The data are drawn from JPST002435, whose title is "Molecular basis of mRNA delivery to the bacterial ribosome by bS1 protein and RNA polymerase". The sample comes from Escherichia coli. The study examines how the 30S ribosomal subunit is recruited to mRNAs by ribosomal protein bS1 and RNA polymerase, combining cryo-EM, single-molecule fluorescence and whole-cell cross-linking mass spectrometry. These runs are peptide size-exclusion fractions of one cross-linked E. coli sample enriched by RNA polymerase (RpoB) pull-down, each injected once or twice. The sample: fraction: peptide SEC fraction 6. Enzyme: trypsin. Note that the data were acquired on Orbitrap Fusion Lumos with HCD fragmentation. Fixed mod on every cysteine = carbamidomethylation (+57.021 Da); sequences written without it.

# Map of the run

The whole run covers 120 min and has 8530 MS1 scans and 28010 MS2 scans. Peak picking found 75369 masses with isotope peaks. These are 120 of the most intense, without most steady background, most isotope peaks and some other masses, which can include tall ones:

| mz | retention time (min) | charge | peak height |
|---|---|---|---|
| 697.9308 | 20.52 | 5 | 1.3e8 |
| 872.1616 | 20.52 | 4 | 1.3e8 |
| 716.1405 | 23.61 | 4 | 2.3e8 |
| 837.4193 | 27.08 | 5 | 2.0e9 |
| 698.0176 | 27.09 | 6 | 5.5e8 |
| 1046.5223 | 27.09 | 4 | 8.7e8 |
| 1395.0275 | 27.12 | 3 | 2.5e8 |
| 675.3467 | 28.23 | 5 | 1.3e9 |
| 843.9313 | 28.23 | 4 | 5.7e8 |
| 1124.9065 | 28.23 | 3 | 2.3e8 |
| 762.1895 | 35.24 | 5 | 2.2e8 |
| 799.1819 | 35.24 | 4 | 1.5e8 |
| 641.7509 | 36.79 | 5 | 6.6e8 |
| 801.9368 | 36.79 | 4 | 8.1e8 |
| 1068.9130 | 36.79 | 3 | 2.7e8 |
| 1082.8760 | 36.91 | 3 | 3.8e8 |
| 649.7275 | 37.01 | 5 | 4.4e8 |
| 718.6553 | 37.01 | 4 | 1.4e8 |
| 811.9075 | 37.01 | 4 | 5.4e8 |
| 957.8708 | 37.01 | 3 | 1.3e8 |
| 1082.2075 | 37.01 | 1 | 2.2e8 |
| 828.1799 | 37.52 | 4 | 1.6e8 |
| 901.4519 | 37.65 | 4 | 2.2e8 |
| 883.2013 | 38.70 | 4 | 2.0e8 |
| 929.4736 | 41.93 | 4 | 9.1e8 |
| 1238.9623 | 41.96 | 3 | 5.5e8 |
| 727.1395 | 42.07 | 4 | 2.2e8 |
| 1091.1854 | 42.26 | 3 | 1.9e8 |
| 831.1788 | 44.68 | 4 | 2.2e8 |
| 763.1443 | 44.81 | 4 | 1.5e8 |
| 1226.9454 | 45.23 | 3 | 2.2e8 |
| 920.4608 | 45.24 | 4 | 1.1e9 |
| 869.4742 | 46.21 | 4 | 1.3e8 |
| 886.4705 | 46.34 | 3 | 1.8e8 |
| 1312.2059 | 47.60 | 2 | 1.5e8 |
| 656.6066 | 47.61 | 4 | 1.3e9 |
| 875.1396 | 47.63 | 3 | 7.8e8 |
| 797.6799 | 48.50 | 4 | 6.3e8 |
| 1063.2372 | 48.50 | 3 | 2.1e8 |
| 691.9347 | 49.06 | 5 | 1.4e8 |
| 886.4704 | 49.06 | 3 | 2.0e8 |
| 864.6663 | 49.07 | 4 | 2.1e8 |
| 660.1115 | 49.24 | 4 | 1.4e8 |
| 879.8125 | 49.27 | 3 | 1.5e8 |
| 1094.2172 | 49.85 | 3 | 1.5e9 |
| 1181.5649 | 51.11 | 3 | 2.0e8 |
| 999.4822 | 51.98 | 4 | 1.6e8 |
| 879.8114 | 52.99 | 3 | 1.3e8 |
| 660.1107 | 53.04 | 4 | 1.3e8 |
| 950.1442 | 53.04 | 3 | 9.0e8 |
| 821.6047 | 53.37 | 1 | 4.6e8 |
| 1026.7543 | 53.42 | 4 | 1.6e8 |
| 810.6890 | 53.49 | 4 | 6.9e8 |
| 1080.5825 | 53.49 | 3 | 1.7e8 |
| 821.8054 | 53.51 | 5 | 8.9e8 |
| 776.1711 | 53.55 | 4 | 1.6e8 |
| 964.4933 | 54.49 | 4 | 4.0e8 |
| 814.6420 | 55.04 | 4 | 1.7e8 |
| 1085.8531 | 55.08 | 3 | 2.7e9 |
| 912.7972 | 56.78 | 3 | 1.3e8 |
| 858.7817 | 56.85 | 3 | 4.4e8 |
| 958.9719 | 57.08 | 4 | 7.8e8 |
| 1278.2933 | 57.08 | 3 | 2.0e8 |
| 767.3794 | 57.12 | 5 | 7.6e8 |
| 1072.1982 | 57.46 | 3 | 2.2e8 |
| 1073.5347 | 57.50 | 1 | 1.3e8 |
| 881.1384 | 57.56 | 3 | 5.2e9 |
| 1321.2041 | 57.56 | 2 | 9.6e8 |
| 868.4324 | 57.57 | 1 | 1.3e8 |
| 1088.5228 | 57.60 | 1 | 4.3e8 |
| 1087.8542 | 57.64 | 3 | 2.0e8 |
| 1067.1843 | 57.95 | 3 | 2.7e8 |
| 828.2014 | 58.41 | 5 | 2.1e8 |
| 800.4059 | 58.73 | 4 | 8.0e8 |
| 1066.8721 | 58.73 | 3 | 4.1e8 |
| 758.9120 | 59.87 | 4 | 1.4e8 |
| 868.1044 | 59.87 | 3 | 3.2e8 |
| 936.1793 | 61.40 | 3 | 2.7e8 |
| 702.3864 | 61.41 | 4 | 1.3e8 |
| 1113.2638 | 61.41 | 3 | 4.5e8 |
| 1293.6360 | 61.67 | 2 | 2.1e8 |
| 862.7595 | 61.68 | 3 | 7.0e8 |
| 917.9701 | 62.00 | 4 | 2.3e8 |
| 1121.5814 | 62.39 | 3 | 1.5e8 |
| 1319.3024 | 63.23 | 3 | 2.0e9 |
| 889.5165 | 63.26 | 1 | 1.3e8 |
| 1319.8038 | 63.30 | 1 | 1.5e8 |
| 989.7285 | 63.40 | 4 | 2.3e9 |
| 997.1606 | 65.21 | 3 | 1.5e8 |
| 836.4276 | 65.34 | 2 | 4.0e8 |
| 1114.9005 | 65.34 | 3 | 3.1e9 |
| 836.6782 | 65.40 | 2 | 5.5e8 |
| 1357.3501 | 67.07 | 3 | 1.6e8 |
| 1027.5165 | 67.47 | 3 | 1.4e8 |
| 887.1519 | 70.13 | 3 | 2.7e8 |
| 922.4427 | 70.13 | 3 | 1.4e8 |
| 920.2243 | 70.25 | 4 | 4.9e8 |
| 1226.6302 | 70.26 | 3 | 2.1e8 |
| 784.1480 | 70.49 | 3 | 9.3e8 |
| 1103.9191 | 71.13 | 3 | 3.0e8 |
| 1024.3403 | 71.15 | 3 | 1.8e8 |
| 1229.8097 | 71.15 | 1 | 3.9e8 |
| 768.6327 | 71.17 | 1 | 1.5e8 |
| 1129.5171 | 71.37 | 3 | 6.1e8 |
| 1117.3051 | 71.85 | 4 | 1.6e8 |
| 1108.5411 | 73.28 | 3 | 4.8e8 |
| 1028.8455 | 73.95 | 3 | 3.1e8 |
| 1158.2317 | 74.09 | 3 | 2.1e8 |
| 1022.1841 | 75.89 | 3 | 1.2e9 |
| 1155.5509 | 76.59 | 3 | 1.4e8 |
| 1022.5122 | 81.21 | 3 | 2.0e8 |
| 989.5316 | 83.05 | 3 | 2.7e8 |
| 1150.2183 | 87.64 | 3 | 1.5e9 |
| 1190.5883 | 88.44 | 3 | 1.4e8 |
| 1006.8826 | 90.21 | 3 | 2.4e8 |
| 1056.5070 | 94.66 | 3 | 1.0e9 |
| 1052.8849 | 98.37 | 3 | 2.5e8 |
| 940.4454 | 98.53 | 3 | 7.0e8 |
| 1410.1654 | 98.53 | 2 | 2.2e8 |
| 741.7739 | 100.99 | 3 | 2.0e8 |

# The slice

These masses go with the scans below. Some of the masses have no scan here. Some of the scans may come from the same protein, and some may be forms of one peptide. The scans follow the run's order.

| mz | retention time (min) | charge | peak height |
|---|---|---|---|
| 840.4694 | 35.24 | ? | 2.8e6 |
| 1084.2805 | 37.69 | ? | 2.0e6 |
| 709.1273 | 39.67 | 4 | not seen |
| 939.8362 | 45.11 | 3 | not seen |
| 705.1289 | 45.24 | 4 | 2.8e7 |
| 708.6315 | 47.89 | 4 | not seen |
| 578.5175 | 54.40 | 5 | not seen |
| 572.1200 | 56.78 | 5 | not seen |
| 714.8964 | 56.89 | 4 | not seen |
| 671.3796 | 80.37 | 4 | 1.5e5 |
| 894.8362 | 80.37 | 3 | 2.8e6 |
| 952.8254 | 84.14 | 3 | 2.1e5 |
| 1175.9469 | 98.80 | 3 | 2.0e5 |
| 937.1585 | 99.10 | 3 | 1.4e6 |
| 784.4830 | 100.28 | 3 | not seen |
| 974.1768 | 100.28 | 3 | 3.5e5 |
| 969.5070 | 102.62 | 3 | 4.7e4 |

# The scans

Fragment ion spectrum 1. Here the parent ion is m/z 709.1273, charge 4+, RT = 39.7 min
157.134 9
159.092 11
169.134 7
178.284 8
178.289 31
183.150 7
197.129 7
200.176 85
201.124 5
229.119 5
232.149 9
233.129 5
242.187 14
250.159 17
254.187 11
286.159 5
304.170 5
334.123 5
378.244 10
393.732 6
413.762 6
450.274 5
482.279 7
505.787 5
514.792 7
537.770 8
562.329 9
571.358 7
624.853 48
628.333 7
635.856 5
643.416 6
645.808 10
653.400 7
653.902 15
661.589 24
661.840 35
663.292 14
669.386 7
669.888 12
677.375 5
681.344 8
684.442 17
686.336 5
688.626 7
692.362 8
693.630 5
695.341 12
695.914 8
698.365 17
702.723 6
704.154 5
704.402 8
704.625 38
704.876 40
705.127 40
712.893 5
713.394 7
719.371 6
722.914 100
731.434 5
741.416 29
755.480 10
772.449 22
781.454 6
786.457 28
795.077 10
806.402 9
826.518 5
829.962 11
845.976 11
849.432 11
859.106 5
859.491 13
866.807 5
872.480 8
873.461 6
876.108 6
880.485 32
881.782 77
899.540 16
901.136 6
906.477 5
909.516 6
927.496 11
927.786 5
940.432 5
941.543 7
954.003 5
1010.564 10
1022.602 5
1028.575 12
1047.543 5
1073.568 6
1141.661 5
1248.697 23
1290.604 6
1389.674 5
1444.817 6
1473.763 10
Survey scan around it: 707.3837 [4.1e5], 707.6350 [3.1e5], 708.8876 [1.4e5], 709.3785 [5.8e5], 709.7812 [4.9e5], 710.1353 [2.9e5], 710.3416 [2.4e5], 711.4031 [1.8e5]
Top candidate: LKAEEGIWM(+15.99)TDVPVPELGHNDLLIK
Conf.: near certain, 99%
Other contenders: n/a
Source protein: L-threonine 3-dehydrogenase (tdh, Q8XEJ1)
Peak identities: 722.914 y13 2+; 624.853 y11 2+; 704.876 p-NH3 4+; 705.127 p-NH3 4+ iso1; 704.625 p-H2O 4+; 880.485 y16 2+; 741.416 b7; 1248.697 y11; 772.449 y14 2+; 698.365 y18 3+; 242.187 b2; 695.341 b12 2+; 829.962 y15 2+; 159.092 Imm-W; 927.496 b8; 645.808 b11 2+; 537.770 b9 2+; 482.279 y13 3+; 628.333 b6; 1290.604 b11; 909.516 y8; 1444.817 y13; 286.159 b5 2+; 1389.674 b12; 686.336 b12-H2O 2+; 954.003 y17 2+; 1022.602 y9

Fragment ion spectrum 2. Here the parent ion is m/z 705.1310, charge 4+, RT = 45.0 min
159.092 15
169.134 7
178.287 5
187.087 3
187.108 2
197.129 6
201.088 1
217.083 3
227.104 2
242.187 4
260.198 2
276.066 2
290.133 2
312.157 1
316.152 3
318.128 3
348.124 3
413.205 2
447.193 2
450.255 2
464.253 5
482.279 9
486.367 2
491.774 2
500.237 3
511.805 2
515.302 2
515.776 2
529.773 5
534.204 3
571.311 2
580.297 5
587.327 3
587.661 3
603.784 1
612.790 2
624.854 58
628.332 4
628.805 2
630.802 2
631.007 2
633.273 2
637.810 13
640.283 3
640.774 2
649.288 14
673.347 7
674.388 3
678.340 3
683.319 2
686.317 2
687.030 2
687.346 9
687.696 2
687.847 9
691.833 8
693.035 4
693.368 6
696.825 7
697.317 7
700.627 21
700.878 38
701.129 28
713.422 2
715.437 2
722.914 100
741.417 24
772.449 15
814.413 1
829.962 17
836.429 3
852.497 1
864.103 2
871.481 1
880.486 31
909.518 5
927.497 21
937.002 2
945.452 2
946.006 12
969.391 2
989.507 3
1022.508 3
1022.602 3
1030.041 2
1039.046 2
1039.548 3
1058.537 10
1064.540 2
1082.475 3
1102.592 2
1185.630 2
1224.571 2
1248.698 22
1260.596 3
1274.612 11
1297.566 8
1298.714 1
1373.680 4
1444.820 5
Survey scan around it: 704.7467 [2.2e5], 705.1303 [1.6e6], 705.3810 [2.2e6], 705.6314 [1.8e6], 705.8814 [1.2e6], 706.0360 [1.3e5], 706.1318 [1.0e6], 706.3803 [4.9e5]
Relative to scan 1, this peptide measures about 15.99 Da lighter. Recurring here: scan 1's y11, y11 2+, y13, y13 2+, y13 3+, y14 2+, y15 2+ and y16 2+. Moved by the same mass, divided by the ion's charge: that scan's b9 2+ to 529.773, b11 to 1274.612, b11 2+ to 637.810, b12 to 1373.680, b12 2+ to 687.346.
Top candidate: LKAEEGIWMTDVPVPELGHNDLLIK
Conf.: near certain, 99%
Other contenders: n/a
Source protein: L-threonine 3-dehydrogenase (tdh, Q8XEJ1)
Peak identities: 722.914 y13 2+; 624.854 y11 2+; 700.878 p-NH3 4+; 880.486 y16 2+; 701.129 p-NH3 4+ iso1; 741.417 b7; 1248.698 y11; 927.497 b8; 700.627 p-H2O 4+; 829.962 y15 2+; 772.449 y14 2+; 159.092 Imm-W; 637.810 b11 2+; 946.006 y17 2+; 1274.612 b11; 1058.537 b9; 687.847 b12 2+ iso1; 687.346 b12 2+; 482.279 y13 3+; 169.134 internal VP-CO; 693.368 y18 3+ iso1; 197.129 internal VP; 529.773 b9 2+; 580.297 b10 2+; 1444.820 y13; 909.518 y8; 464.253 b8 2+; 693.035 y18 3+; 1373.680 b12; 628.332 b6; 242.187 b2; 348.124 internal MTD; 217.083 internal TD; 674.388 y12 2+; 1039.548 y18 2+ iso1; 587.661 y16 3+ iso1; 534.204 internal WMTD; 678.340 b12-H2O 2+; 316.152 internal TDV; 1022.602 y9; 587.327 y16 3+; 318.128 internal WM; 260.198 y2; 631.007 y17 3+; 515.302 y14 3+; 628.805 b11-H2O 2+; 290.133 internal WM-CO; 1030.041 y18-H2O 2+; 937.002 y17-H2O 2+; 227.104 internal PE; 486.367 y4; 1039.046 y18 2+; 715.437 y6; 571.311 b5; 511.805 y9 2+; 713.422 a7; 447.193 internal MTDV; 413.205 internal TDVP; 852.497 y7; 312.157 internal DVP; 871.481 y16-H2O 2+; 201.088 internal AE

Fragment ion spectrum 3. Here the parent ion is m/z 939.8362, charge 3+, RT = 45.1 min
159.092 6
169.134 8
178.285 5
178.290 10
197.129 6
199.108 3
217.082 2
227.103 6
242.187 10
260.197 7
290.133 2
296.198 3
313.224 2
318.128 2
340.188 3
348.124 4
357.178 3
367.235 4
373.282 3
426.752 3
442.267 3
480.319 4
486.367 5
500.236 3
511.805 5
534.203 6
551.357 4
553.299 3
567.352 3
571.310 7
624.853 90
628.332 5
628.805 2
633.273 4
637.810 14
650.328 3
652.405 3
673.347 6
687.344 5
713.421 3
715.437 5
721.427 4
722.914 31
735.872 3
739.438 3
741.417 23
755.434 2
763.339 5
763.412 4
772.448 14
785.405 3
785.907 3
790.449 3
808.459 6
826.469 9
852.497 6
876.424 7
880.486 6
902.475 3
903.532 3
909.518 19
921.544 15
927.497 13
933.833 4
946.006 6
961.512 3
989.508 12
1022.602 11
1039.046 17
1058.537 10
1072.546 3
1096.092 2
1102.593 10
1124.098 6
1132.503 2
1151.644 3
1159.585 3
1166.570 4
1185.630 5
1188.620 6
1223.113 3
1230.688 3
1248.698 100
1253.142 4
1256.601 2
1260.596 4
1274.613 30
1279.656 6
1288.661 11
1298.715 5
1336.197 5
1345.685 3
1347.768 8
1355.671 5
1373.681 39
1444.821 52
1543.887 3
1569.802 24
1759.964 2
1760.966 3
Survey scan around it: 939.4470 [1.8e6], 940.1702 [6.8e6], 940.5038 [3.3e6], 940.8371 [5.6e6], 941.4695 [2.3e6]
Same neutral mass as scan 2, at another charge and at about the same time. The peaks in common include that scan's y11, y11 2+, y13, y13 2+, y14 2+, y16 2+, y17 2+ and y18 2+.
Top candidate: LKAEEGIWMTDVPVPELGHNDLLIK
Conf.: near certain, 99%
Other contenders: n/a
Source protein: L-threonine 3-dehydrogenase (tdh, Q8XEJ1)
Peak identities: 1248.698 y11; 624.853 y11 2+; 1444.821 y13; 1373.681 b12; 722.914 y13 2+; 1274.613 b11; 1569.802 b14; 741.417 b7; 909.518 y8; 1039.046 y18 2+; 772.448 y14 2+; 637.810 b11 2+; 927.497 b8; 1288.661 y23 2+; 1022.602 y9; 242.187 b2; 1058.537 b9; 169.134 internal VP-CO; 1347.768 y12; 260.197 y2; 571.310 b5; 1124.098 y20 2+; 227.103 internal PE; 946.006 y17 2+; 1279.656 b23 2+; 534.203 internal WMTD; 197.129 internal VP; 852.497 y7; 1188.620 y21 2+; 880.486 y16 2+; 159.092 Imm-W; 715.437 y6; 486.367 y4; 511.805 y9 2+; 687.344 b12 2+; 628.332 b6; 1336.197 b24 2+; 1355.671 b12-H2O; 348.124 internal MTD; 1166.570 b21 2+; 933.833 p-H2O 3+; 1253.142 y22 2+; 1151.644 y10; 1345.685 a12; 785.907 b14 2+ iso1; 735.872 b13 2+; 1159.585 b10; 785.405 b14 2+; 1223.113 b22 2+; 1230.688 y11-H2O; 442.267 b4; 340.188 internal PEL; 296.198 b3-NH3; 426.752 y7 2+; 199.108 internal PE-CO; 1760.966 y16 iso1; 373.282 y3; 1543.887 y14; 713.421 a7; 553.299 b5-H2O; 1256.601 b11-H2O; 313.224 b3; 628.805 b11-H2O 2+; 1759.964 y16; 290.133 internal WM-CO; 217.082 internal TD; 318.128 internal WM

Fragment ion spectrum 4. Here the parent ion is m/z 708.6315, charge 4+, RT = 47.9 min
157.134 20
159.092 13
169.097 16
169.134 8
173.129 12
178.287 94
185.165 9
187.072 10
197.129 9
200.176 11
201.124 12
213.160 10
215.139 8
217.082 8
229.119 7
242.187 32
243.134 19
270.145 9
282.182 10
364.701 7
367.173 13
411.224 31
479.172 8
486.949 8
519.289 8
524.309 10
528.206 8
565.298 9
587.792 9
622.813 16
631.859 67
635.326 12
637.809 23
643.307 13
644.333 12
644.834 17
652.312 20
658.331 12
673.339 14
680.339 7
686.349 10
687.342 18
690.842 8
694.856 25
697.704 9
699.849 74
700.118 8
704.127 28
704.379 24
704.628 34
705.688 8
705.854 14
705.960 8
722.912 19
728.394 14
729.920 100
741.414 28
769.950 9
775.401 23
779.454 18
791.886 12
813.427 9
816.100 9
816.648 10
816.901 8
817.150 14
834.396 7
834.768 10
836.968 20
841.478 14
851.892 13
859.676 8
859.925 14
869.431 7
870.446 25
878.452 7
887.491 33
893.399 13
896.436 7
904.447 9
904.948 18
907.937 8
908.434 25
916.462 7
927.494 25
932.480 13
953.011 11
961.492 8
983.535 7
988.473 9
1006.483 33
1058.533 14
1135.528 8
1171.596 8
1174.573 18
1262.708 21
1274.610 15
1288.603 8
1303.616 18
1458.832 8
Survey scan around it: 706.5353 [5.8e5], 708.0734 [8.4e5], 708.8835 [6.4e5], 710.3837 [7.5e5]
Top candidate: LKAEEGIWMTDVPVPE(+14.02)LGHNDLLIK
Conf.: long shot, 25%
Other contenders: LKAEEGIWMTDVPVPELGHND(+14.02)LLIK, long shot, 10%
Source protein: L-threonine 3-dehydrogenase (tdh, Q8XEJ1), if the peptide is right
Peak identities (best match): 729.920 y13 2+; 631.859 y11 2+; 704.628 p-NH3 4+ iso1; 887.491 y16 2+; 242.187 b2; 411.224 internal DVPV; 741.414 b7; 704.127 p-H2O 4+; 927.494 b8; 704.379 p-NH3 4+; 637.809 b11 2+; 1262.708 y11; 836.968 y15 2+; 779.454 y14 2+; 687.342 b12 2+; 1274.610 b11; 1058.533 b9; 159.092 Imm-W; 953.011 y17 2+; 697.704 y18 3+; 1458.832 y13; 486.949 y13 3+

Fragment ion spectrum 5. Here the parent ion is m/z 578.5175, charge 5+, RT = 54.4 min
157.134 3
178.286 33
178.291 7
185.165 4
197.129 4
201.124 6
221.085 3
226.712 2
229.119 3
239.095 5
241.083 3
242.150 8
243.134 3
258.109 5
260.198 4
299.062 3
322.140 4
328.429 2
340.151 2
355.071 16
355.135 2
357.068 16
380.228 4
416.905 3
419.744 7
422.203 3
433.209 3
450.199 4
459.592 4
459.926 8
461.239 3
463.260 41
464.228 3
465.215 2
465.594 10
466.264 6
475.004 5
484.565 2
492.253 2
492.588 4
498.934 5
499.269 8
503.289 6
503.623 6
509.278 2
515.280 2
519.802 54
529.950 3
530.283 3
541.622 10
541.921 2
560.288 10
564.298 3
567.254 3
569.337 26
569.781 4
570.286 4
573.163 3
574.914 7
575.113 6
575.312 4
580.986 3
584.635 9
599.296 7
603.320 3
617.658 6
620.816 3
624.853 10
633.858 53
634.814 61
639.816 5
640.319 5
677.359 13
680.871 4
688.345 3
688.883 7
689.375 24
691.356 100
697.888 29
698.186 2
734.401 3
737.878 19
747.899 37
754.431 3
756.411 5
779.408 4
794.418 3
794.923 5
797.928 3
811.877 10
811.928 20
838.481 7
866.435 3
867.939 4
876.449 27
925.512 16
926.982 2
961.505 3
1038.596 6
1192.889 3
Top candidate: VVW(+31.99)HNRPFEAIIQEVISGGHDLVLK
Conf.: likely, 80%
Other contenders: n/a
Source protein: Universal stress protein E (uspE, P0AAC2), if the peptide is right
Peak identities: 691.356 b11 2+; 634.814 b10 2+; 519.802 y10 2+; 633.858 y12 2+; 463.260 y9 2+; 747.899 b12 2+; 697.888 y13 2+; 876.449 b14 2+; 569.337 y11 2+; 689.375 y13-NH3 2+; 811.928 b13 2+; 925.512 y9; 465.594 y13 3+; 541.622 b13 3+; 624.853 y12-H2O 2+; 584.635 b14 3+; 499.269 b12 3+ iso1; 242.150 y6 3+; 599.296 b9 2+; 419.744 y8 2+; 574.914 p-H2O 5+; 838.481 y8; 688.883 y13-H2O 2+; 503.623 y14 3+ iso1; 617.658 b15 3+; 201.124 internal IS; 1038.596 y10; 503.289 y14 3+; 575.113 p-NH3 5+; 258.109 internal QE; 498.934 b12 3+; 575.312 p-NH3 5+ iso1; 867.939 b14-NH3 2+; 260.198 y2; 754.431 y14 2+; 461.239 b7 2+; 229.119 internal EV

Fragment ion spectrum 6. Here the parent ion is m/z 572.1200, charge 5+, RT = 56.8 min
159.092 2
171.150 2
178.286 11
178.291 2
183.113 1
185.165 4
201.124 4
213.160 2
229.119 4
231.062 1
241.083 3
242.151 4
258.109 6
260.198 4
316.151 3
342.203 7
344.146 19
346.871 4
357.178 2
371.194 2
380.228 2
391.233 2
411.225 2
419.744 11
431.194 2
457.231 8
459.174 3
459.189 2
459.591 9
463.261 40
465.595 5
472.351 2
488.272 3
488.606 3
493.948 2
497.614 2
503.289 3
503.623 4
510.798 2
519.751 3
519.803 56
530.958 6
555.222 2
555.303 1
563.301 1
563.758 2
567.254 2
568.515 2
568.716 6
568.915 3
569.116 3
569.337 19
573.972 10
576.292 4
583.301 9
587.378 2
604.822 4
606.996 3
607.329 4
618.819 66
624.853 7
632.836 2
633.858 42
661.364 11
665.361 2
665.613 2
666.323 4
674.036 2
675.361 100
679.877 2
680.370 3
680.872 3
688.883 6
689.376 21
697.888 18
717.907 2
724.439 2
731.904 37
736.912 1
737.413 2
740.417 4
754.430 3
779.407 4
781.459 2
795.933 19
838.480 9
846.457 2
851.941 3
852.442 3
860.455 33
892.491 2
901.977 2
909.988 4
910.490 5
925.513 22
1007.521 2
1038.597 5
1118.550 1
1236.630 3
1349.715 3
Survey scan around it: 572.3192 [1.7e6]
Top candidate: VVWHNRPFEAIIQEVISGGHDLVLK
Conf.: near certain, 99%
Other contenders: n/a
Source protein: Universal stress protein E (uspE, P0AAC2)
Peak identities: 675.361 b11 2+; 618.819 b10 2+; 519.803 y10 2+; 633.858 y12 2+; 463.261 y9 2+; 731.904 b12 2+; 860.455 b14 2+; 925.513 y9; 689.376 y13-NH3 2+; 569.337 y11 2+; 795.933 b13 2+; 697.888 y13 2+; 419.744 y8 2+; 573.972 b14 3+; 838.480 y8; 583.301 b9 2+; 624.853 y12-H2O 2+; 342.203 internal EVI; 568.716 p-NH3 5+; 530.958 b13 3+; 688.883 y13-H2O 2+; 258.109 internal QE; 1038.597 y10; 910.490 b15 2+ iso1; 465.595 y13 3+; 242.151 y6 3+; 201.124 internal IS; 503.623 y14 3+ iso1; 260.198 y2; 229.119 internal EV; 346.871 y10 3+; 909.988 b15 2+; 607.329 b15 3+ iso1; 185.165 internal VI-CO; 1349.715 b11; 488.606 b12 3+ iso1; 852.442 b14-NH3 2+ iso1; 569.116 p-NH3 5+ iso2; 1236.630 b10; 488.272 b12 3+; 606.996 b15 3+; 503.289 y14 3+; 754.430 y14 2+; 851.941 b14-NH3 2+; 568.915 p-NH3 5+ iso1; 510.798 y10-H2O 2+; 391.233 y7 2+; 213.160 internal VI; 781.459 y7; 472.351 y4; 171.150 a2; 159.092 Imm-W; 587.378 y5; 568.515 p-H2O 5+; 724.439 y6; 357.178 internal QEV; 371.194 internal IQE; 183.113 internal IS-H2O

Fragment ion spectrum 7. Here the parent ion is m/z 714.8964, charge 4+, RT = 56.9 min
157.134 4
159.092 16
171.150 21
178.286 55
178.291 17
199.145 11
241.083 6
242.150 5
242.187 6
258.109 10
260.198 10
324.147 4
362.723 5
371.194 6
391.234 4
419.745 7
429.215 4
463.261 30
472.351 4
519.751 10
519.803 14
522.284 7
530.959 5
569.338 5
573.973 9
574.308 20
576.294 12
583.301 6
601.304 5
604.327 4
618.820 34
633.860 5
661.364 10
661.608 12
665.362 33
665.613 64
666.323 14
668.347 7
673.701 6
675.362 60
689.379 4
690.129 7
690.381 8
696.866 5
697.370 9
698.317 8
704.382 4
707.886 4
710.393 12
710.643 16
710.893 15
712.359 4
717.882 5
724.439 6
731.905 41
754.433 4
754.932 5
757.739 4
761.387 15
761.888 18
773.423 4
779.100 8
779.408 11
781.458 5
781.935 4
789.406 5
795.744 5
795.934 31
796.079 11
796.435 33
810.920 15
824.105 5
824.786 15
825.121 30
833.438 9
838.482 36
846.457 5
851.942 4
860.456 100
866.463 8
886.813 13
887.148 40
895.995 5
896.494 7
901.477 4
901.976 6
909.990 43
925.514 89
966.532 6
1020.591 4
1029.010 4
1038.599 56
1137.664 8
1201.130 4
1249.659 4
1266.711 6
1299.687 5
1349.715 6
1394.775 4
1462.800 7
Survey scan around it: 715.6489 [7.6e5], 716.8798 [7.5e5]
The same neutral mass as scan 6, at another charge and at about the same time. Shared peaks include scan 6's y8 2+, y9, y9 2+, y10, y10 2+, y11 2+, y12 2+ and y14 2+.
Top candidate: VVWHNRPFEAIIQEVISGGHDLVLK
Conf.: near certain, 99%
Other contenders: n/a
Source protein: Universal stress protein E (uspE, P0AAC2)
Peak identities: 860.456 b14 2+; 925.514 y9; 665.613 y23 4+ iso1; 675.362 b11 2+; 1038.599 y10; 909.990 b15 2+; 731.905 b12 2+; 887.148 y23 3+ iso1; 838.482 y8; 618.820 b10 2+; 796.435 b13 2+ iso1; 665.362 y23 4+; 795.934 b13 2+; 463.261 y9 2+; 825.121 y22 3+ iso1; 171.150 a2; 159.092 Imm-W; 710.643 p-NH3 4+; 824.786 y22 3+; 710.893 p-NH3 4+ iso1; 519.803 y10 2+; 886.813 y23 3+; 710.393 p-H2O 4+; 796.079 b21 3+ iso1; 199.145 b2; 260.198 y2; 258.109 internal QE; 833.438 b22 3+; 573.973 b14 3+; 690.381 y24 4+ iso1; 866.463 b23 3+; 1137.664 y11; 779.100 y21 3+; 1462.800 b12; 522.284 b4; 419.745 y8 2+; 690.129 y24 4+; 371.194 internal IQE; 724.439 y6; 1266.711 y12; 966.532 b16 2+; 583.301 b9 2+; 673.701 b17 3+; 242.187 y2-H2O; 901.976 b15-NH3 2+ iso1; 1349.715 b11; 795.744 b21 3+; 362.723 y6 2+; 242.150 y6 3+; 569.338 y11 2+; 754.932 y14 2+ iso1; 633.860 y12 2+; 781.458 y7; 530.959 b13 3+; 1394.775 y13; 851.942 b14-NH3 2+; 1020.591 y10-H2O; 689.379 y13-NH3 2+; 472.351 y4; 391.234 y7 2+; 324.147 internal WH; 754.433 y14 2+; 901.477 b15-NH3 2+; 1249.659 b22 2+

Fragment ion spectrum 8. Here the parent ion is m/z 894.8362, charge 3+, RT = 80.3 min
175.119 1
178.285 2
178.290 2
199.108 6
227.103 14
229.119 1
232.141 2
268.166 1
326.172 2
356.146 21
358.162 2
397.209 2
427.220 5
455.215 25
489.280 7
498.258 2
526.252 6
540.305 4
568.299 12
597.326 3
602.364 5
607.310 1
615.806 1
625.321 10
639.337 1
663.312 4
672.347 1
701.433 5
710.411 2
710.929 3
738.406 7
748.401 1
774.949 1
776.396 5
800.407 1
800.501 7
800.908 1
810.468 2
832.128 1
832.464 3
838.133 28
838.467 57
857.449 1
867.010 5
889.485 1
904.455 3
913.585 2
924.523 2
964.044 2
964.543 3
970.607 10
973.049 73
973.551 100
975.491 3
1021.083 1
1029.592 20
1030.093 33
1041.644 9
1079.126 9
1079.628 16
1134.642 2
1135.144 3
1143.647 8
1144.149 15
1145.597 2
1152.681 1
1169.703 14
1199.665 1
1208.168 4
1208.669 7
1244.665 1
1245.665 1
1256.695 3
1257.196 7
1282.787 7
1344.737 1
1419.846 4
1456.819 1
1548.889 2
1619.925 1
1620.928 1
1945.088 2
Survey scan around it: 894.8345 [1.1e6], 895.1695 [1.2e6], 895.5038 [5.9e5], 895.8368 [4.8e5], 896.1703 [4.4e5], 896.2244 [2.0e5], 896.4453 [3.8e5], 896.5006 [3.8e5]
Top candidate: GLPEEVIPDLAEHLQAGIVVLGTVGR
Conf.: near certain, 99%
Other contenders: n/a
Source protein: Universal stress protein E (uspE, P0AAC2)
Peak identities: 973.551 y19 2+ iso1; 973.049 y19 2+; 838.467 y24 3+ iso1; 1030.093 y20 2+ iso1; 838.133 y24 3+; 455.215 internal PEEV; 356.146 internal PEE; 1029.592 y20 2+; 1079.628 y21 2+ iso1; 1144.149 y22 2+ iso1; 1169.703 y12; 568.299 internal PEEVI; 625.321 b6; 970.607 y10; 1041.644 y11; 1079.126 y21 2+; 1143.647 y22 2+; 738.406 b7; 1282.787 y13; 1257.196 y24 2+ iso1; 489.280 y5; 800.501 y8; 1208.669 y23 2+ iso1; 526.252 b5; 867.010 y17 2+; 701.433 y7; 602.364 y6; 1419.846 y14; 1208.168 y23 2+; 663.312 internal PDLAEH; 597.326 a6; 1256.695 y24 2+; 964.543 y19-NH3 2+; 1135.144 y22-NH3 2+; 710.411 a7; 1548.889 y15; 924.523 y18 2+; 498.258 a5; 810.468 y16 2+; 964.044 y19-H2O 2+; 397.209 b4; 326.172 internal IPD; 1134.642 y22-H2O 2+; 232.141 y2; 913.585 y9; 358.162 internal EEV; 1945.088 y19; 1620.928 y16 iso1; 1199.665 y23-NH3 2+; 748.401 b14-H2O 2+; 1619.925 y16; 774.949 y15 2+; 1021.083 y20-NH3 2+; 175.119 y1; 1152.681 y12-NH3; 607.310 b6-H2O; 268.166 b3

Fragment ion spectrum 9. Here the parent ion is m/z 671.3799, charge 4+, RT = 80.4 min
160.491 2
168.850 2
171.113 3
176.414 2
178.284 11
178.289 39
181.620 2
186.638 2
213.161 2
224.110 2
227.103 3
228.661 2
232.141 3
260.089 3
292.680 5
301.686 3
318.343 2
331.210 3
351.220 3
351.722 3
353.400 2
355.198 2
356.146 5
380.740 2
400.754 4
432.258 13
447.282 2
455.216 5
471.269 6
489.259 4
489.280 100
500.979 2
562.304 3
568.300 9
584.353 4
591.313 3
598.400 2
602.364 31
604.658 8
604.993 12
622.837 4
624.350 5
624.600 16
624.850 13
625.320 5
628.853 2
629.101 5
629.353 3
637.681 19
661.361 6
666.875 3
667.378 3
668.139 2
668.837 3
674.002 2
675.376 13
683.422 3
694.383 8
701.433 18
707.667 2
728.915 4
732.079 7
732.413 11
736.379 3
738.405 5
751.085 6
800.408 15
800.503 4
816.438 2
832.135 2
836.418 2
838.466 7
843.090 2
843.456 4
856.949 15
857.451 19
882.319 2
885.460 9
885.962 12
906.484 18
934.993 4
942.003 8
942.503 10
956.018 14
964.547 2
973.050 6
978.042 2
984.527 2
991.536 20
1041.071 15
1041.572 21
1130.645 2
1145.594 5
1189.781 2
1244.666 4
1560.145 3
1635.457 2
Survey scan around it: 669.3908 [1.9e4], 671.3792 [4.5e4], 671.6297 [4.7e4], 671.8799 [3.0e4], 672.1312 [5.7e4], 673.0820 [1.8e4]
The same neutral mass as scan 8, in a different charge state and at about the same time. The peaks in common include that scan's b6, b7, y2, y5, y6, y7, y8 and y19 2+.
Top candidate: GLPEEVIPDLAEHLQAGIVVLGTVGR
Conf.: very likely, 90%
Other contenders: n/a
Source protein: Universal stress protein E (uspE, P0AAC2)
Peak identities: 489.280 y5; 602.364 y6; 1041.572 b20 2+ iso1; 991.536 b19 2+; 857.451 b16 2+ iso1; 701.433 y7; 1041.071 b20 2+; 856.949 b16 2+; 432.258 y4; 885.962 b17 2+ iso1; 942.503 b18 2+ iso1; 568.300 internal PEEVI; 885.460 b17 2+; 942.003 b18 2+; 973.050 y19 2+; 471.269 y5-H2O; 625.320 b6; 455.216 internal PEEV; 356.146 internal PEE; 292.680 y6-H2O 2+; 738.405 b7; 629.101 y24 4+ iso1; 584.353 y6-H2O; 400.754 y8 2+; 800.503 y8; 666.875 p-H2O 4+; 331.210 y3; 171.113 b2; 683.422 y7-H2O; 301.686 y6 2+; 351.220 y7 2+; 227.103 internal PE; 232.141 y2; 629.353 y24 4+ iso2; 628.853 y24 4+; 213.161 internal VI

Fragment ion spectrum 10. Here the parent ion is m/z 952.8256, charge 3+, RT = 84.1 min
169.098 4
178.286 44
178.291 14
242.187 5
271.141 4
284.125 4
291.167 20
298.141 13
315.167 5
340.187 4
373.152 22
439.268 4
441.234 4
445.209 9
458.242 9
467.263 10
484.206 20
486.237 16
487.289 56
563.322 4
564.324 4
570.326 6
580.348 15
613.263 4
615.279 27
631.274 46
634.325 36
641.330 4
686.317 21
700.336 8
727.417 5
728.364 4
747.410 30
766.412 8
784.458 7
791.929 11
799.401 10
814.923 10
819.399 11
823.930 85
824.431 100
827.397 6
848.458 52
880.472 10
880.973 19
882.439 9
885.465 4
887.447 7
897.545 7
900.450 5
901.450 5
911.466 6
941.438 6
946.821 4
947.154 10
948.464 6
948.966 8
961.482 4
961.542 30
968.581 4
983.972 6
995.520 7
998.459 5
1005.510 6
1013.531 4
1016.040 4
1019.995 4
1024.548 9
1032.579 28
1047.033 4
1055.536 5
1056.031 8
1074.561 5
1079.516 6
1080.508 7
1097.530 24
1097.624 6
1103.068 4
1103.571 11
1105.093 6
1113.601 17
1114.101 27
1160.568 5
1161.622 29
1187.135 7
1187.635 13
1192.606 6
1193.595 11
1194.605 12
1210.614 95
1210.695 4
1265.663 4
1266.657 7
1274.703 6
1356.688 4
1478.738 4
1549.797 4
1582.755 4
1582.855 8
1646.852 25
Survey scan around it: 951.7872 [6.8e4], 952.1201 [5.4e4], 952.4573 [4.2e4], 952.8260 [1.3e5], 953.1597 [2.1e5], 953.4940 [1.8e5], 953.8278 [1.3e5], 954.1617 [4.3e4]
Top candidate: GEPAEFPVNGVIPGW(+31.99)IEALTLM(+15.99)PVGSK
Conf.: very likely, 85%
Other contenders: n/a
Source protein: FKBP-type 22 kDa peptidyl-prolyl cis-trans isomerase (fklB, P0A9L3)
Peak identities: 824.431 y15 2+ iso1; 1210.614 b12; 823.930 y15 2+; 487.289 y5; 848.458 y8; 631.274 b6; 634.325 y6; 961.542 y9; 747.410 y7; 1161.622 y11; 1032.579 y10; 615.279 internal PGW(+31.99)IE; 1114.101 y21 2+ iso1; 1646.852 y15; 1097.530 b11; 373.152 internal PGW(+31.99); 686.317 internal PGW(+31.99)IEA; 484.206 b5; 291.167 y3; 880.973 y16 2+ iso1; 1113.601 y21 2+; 486.237 internal IPGW(+31.99); 580.348 internal PVNGVI; 1187.635 y22 2+ iso1; 298.141 internal EPA; 1194.605 b12-NH3 iso1; 1193.595 b12-NH3; 791.929 y15-CH4SO 2+; 799.401 a8; 947.154 p-NH3 3+; 880.472 y16 2+; 467.263 internal PVNGV; 814.923 y15-H2O 2+; 445.209 internal PAEF; 458.242 internal FPVN; 1582.855 y15-CH4SO; 897.545 y9-CH4SO; 1187.135 y22 2+; 1080.508 b11-NH3; 784.458 y8-CH4SO; 1105.093 y21-NH3 2+; 827.397 b8; 1097.624 y11-CH4SO; 1274.703 y12; 1192.606 b12-H2O; 941.438 b9; 570.326 y6-CH4SO; 1079.516 b11-H2O; 998.459 b10; 284.125 b3; 1582.755 b15; 946.821 p-H2O 3+; 613.263 b6-H2O; 1549.797 y14; 641.330 internal PAEFPV; 271.141 internal VNG; 169.098 internal PA; 968.581 y10-CH4SO

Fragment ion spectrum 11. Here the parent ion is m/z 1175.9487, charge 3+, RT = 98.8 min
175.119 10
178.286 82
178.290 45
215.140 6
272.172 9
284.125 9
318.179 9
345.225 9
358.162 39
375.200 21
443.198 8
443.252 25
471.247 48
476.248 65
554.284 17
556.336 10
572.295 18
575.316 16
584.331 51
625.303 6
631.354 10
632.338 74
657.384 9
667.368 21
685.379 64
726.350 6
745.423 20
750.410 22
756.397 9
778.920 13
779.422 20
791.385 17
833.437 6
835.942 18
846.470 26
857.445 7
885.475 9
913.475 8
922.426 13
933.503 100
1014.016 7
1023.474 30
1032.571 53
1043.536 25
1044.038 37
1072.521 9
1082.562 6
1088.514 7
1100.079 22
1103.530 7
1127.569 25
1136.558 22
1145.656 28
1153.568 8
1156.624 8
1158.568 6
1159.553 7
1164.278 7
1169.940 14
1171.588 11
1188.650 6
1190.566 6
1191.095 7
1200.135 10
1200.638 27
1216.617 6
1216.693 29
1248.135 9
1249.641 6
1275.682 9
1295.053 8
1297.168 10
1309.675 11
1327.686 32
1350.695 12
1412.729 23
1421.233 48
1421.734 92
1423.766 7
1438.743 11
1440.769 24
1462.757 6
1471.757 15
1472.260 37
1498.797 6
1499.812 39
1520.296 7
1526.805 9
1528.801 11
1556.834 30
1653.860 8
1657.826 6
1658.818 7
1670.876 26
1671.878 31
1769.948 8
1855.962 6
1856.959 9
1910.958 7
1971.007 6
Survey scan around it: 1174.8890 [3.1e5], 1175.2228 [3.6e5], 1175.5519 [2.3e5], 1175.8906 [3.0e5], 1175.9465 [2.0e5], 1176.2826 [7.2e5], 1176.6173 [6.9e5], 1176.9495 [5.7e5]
Top candidate: LEDIITPMDVSIIGCVVNGPGEALVSTLGVTGGNK
Conf.: near certain, 99%
Other contenders: n/a
Source protein: 4-hydroxy-3-methylbut-2-en-1-yl diphosphate synthase (flavodoxin) (ispG, P62622)
Peak identities: 933.503 y10; 632.338 y7; 476.248 y5; 685.379 b6; 1032.571 y11; 584.331 b5; 1421.233 y29 2+; 471.247 b4; 1499.812 y16; 358.162 b3; 1472.260 y30 2+ iso1; 1044.038 y22 2+ iso1; 1327.686 b12; 1671.878 y18 iso1; 1556.834 y17; 1216.693 y13; 1145.656 y12; 1670.876 y18; 846.470 y9; 443.252 a4; 1127.569 b10; 1043.536 y22 2+; 1440.769 b13; 1412.729 y29-NH3 2+; 1100.079 y23 2+; 750.410 y16 2+; 375.200 y4; 667.368 b6-H2O; 745.423 y8; 779.422 y17 2+ iso1; 835.942 y18 2+; 575.316 y6; 1471.757 y30 2+; 1169.940 p-H2O 3+; 778.920 y17 2+; 1309.675 b12-H2O; 556.336 a5; 1200.135 y25 2+; 885.475 y19 2+; 657.384 a6; 284.125 internal PGE; 318.179 y3; 1856.959 b17 iso1; 1769.948 y19; 1653.860 y18-NH3; 1156.624 y24 2+; 913.475 b8; 443.198 internal PMDV; 1658.818 b15 iso1; 215.140 a2; 1462.757 y30-H2O 2+; 1657.826 b15; 1855.962 b17
Further peaks fit a co-eluting peptide: GSMEEWQAMGVMNYEM(+15.99)ESATLLTMCASQGLR [z=3] - 175.119 y1; 345.225 y3; 631.354 y6; 791.385 y7; 922.426 y8; 1023.474 y9; 1136.558 y10; 1249.641 y11; 1350.695 y12; 1421.734 y13

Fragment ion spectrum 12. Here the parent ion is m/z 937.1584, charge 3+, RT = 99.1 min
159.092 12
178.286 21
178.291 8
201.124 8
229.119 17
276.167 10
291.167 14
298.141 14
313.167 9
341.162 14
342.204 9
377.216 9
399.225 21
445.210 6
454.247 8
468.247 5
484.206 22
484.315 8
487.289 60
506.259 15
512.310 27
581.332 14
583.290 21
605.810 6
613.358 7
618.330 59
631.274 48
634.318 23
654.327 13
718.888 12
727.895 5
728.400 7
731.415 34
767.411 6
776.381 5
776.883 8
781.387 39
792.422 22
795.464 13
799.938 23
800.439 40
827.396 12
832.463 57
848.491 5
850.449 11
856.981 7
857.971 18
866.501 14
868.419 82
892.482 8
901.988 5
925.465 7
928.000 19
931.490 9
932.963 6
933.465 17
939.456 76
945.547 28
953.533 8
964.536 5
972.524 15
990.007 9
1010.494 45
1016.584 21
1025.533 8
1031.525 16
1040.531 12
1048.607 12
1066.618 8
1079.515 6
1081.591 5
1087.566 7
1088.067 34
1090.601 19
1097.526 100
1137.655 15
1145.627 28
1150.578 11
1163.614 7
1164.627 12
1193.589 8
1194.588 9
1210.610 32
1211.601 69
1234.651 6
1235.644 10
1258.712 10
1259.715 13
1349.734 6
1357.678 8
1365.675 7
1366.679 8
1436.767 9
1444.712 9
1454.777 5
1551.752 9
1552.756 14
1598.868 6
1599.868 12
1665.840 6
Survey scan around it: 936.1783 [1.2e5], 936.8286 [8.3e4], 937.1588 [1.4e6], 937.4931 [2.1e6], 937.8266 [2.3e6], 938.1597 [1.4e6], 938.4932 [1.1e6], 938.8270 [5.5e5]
Top candidate: no confident match

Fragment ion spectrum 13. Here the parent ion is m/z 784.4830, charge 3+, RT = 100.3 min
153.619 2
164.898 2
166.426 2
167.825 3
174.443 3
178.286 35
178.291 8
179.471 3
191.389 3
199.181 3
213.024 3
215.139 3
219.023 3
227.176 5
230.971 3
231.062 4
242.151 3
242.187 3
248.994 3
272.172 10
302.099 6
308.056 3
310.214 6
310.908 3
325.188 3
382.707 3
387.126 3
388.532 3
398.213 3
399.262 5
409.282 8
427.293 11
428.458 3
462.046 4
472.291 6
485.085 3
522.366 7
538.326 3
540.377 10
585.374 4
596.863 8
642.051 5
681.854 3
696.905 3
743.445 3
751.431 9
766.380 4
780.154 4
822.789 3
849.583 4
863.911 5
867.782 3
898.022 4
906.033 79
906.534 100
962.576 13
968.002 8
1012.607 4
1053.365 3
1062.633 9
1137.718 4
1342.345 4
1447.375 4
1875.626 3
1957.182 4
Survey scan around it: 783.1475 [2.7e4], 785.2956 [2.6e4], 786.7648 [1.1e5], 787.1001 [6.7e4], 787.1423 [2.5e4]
Top candidate: unknown

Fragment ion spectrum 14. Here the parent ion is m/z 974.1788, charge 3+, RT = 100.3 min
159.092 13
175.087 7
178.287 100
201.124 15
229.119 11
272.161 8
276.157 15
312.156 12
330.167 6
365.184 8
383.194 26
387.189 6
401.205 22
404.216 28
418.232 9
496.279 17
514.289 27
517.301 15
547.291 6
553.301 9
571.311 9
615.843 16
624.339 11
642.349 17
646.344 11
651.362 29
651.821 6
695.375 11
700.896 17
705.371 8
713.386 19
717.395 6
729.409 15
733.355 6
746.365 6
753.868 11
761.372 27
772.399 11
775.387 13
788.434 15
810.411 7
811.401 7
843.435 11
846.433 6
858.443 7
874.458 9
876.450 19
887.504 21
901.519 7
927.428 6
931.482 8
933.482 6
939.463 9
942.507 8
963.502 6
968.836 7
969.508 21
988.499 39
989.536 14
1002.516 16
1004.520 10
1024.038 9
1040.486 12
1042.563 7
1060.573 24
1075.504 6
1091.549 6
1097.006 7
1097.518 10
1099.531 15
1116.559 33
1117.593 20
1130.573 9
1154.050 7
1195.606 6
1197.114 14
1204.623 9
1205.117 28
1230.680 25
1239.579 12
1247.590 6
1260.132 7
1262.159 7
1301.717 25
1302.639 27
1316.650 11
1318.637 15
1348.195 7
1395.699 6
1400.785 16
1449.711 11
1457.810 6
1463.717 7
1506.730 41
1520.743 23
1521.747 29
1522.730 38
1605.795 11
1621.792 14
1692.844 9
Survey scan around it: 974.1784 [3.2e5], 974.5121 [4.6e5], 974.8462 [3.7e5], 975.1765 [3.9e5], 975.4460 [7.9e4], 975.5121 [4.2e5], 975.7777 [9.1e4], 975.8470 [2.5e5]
Top candidate: no peptide assigned

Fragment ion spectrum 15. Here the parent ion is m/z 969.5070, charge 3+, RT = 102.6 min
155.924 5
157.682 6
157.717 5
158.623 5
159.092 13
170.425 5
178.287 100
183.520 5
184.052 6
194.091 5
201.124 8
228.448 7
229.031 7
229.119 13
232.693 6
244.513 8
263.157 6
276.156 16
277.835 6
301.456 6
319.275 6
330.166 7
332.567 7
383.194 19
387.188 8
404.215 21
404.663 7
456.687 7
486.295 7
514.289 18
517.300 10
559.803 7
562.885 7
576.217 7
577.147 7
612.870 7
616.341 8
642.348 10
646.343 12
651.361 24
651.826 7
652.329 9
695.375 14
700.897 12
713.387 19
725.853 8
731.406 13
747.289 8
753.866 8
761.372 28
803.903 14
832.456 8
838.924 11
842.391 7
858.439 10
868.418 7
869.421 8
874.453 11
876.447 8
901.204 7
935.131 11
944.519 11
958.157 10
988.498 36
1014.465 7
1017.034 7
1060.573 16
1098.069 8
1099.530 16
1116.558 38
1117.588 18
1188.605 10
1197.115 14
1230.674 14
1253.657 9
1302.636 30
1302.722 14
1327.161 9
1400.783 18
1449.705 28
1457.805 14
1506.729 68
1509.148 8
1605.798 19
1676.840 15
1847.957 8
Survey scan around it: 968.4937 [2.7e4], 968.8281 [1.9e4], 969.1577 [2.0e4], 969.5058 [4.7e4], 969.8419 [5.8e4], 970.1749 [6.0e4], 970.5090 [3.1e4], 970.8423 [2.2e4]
Top candidate: EVTALGAAYLAGLAVGFWQNLDELQEK
Conf.: near certain, 99%
Other contenders: n/a
Source protein: Glycerol kinase (glpK, P0A6F4)
Peak identities: 1506.729 y12; 1116.558 y9; 988.498 y8; 1302.636 y10; 1449.705 y11; 761.372 y6; 404.215 y3; 383.194 b4-H2O; 713.387 b8; 1605.798 y13; 1117.588 b12; 1400.783 b15; 514.289 b5; 276.156 y2; 1060.573 b11; 1099.530 y9-NH3; 1676.840 y14; 1230.674 b13; 1197.115 y22 2+; 695.375 b8-H2O; 1457.805 b16; 159.092 Imm-W; 229.119 b2; 646.343 y5; 874.453 y7; 838.924 y14 2+; 1188.605 y22-NH3 2+; 858.439 b9-H2O; 642.348 b7; 517.300 y4; 652.329 y10 2+ iso1; 1253.657 y23 2+; 201.124 a2; 876.447 b9; 753.866 y12 2+; 387.188 y3-NH3; 486.295 a5; 330.166 b3; 651.826 y10 2+

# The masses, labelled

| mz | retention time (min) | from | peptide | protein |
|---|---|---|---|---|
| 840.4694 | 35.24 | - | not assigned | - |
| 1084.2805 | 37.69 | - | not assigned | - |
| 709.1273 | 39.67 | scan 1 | LKAEEGIWM(+15.99)TDVPVPELGHNDLLIK | tdh |
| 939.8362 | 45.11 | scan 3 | LKAEEGIWMTDVPVPELGHNDLLIK | tdh |
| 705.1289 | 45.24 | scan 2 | LKAEEGIWMTDVPVPELGHNDLLIK | tdh |
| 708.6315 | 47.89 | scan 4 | LKAEEGIWMTDVPVPE(+14.02)LGHNDLLIK (only a guess) | tdh, if the peptide is right |
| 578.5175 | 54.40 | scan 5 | VVW(+31.99)HNRPFEAIIQEVISGGHDLVLK (uncertain) | uspE, if the peptide is right |
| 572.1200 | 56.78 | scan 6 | VVWHNRPFEAIIQEVISGGHDLVLK | uspE |
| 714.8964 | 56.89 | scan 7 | VVWHNRPFEAIIQEVISGGHDLVLK | uspE |
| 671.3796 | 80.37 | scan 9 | GLPEEVIPDLAEHLQAGIVVLGTVGR | uspE |
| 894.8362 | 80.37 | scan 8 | GLPEEVIPDLAEHLQAGIVVLGTVGR | uspE |
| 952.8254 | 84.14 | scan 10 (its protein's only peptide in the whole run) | GEPAEFPVNGVIPGW(+31.99)IEALTLM(+15.99)PVGSK | fklB (rests on one peptide) |
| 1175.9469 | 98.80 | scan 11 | LEDIITPMDVSIIGCVVNGPGEALVSTLGVTGGNK | ispG |
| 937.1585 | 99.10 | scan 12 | not assigned | - |
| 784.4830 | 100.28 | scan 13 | not assigned | - |
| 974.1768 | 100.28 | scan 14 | not assigned | - |
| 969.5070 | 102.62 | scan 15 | EVTALGAAYLAGLAVGFWQNLDELQEK | glpK |

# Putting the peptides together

- Scans 6, 7, 8 and 9: 2 peptides of Universal stress protein E (uspE, P0AAC2). These scans cover residues 90-114 and 248-273 of its 316 residues. Scan 5 may belong here too.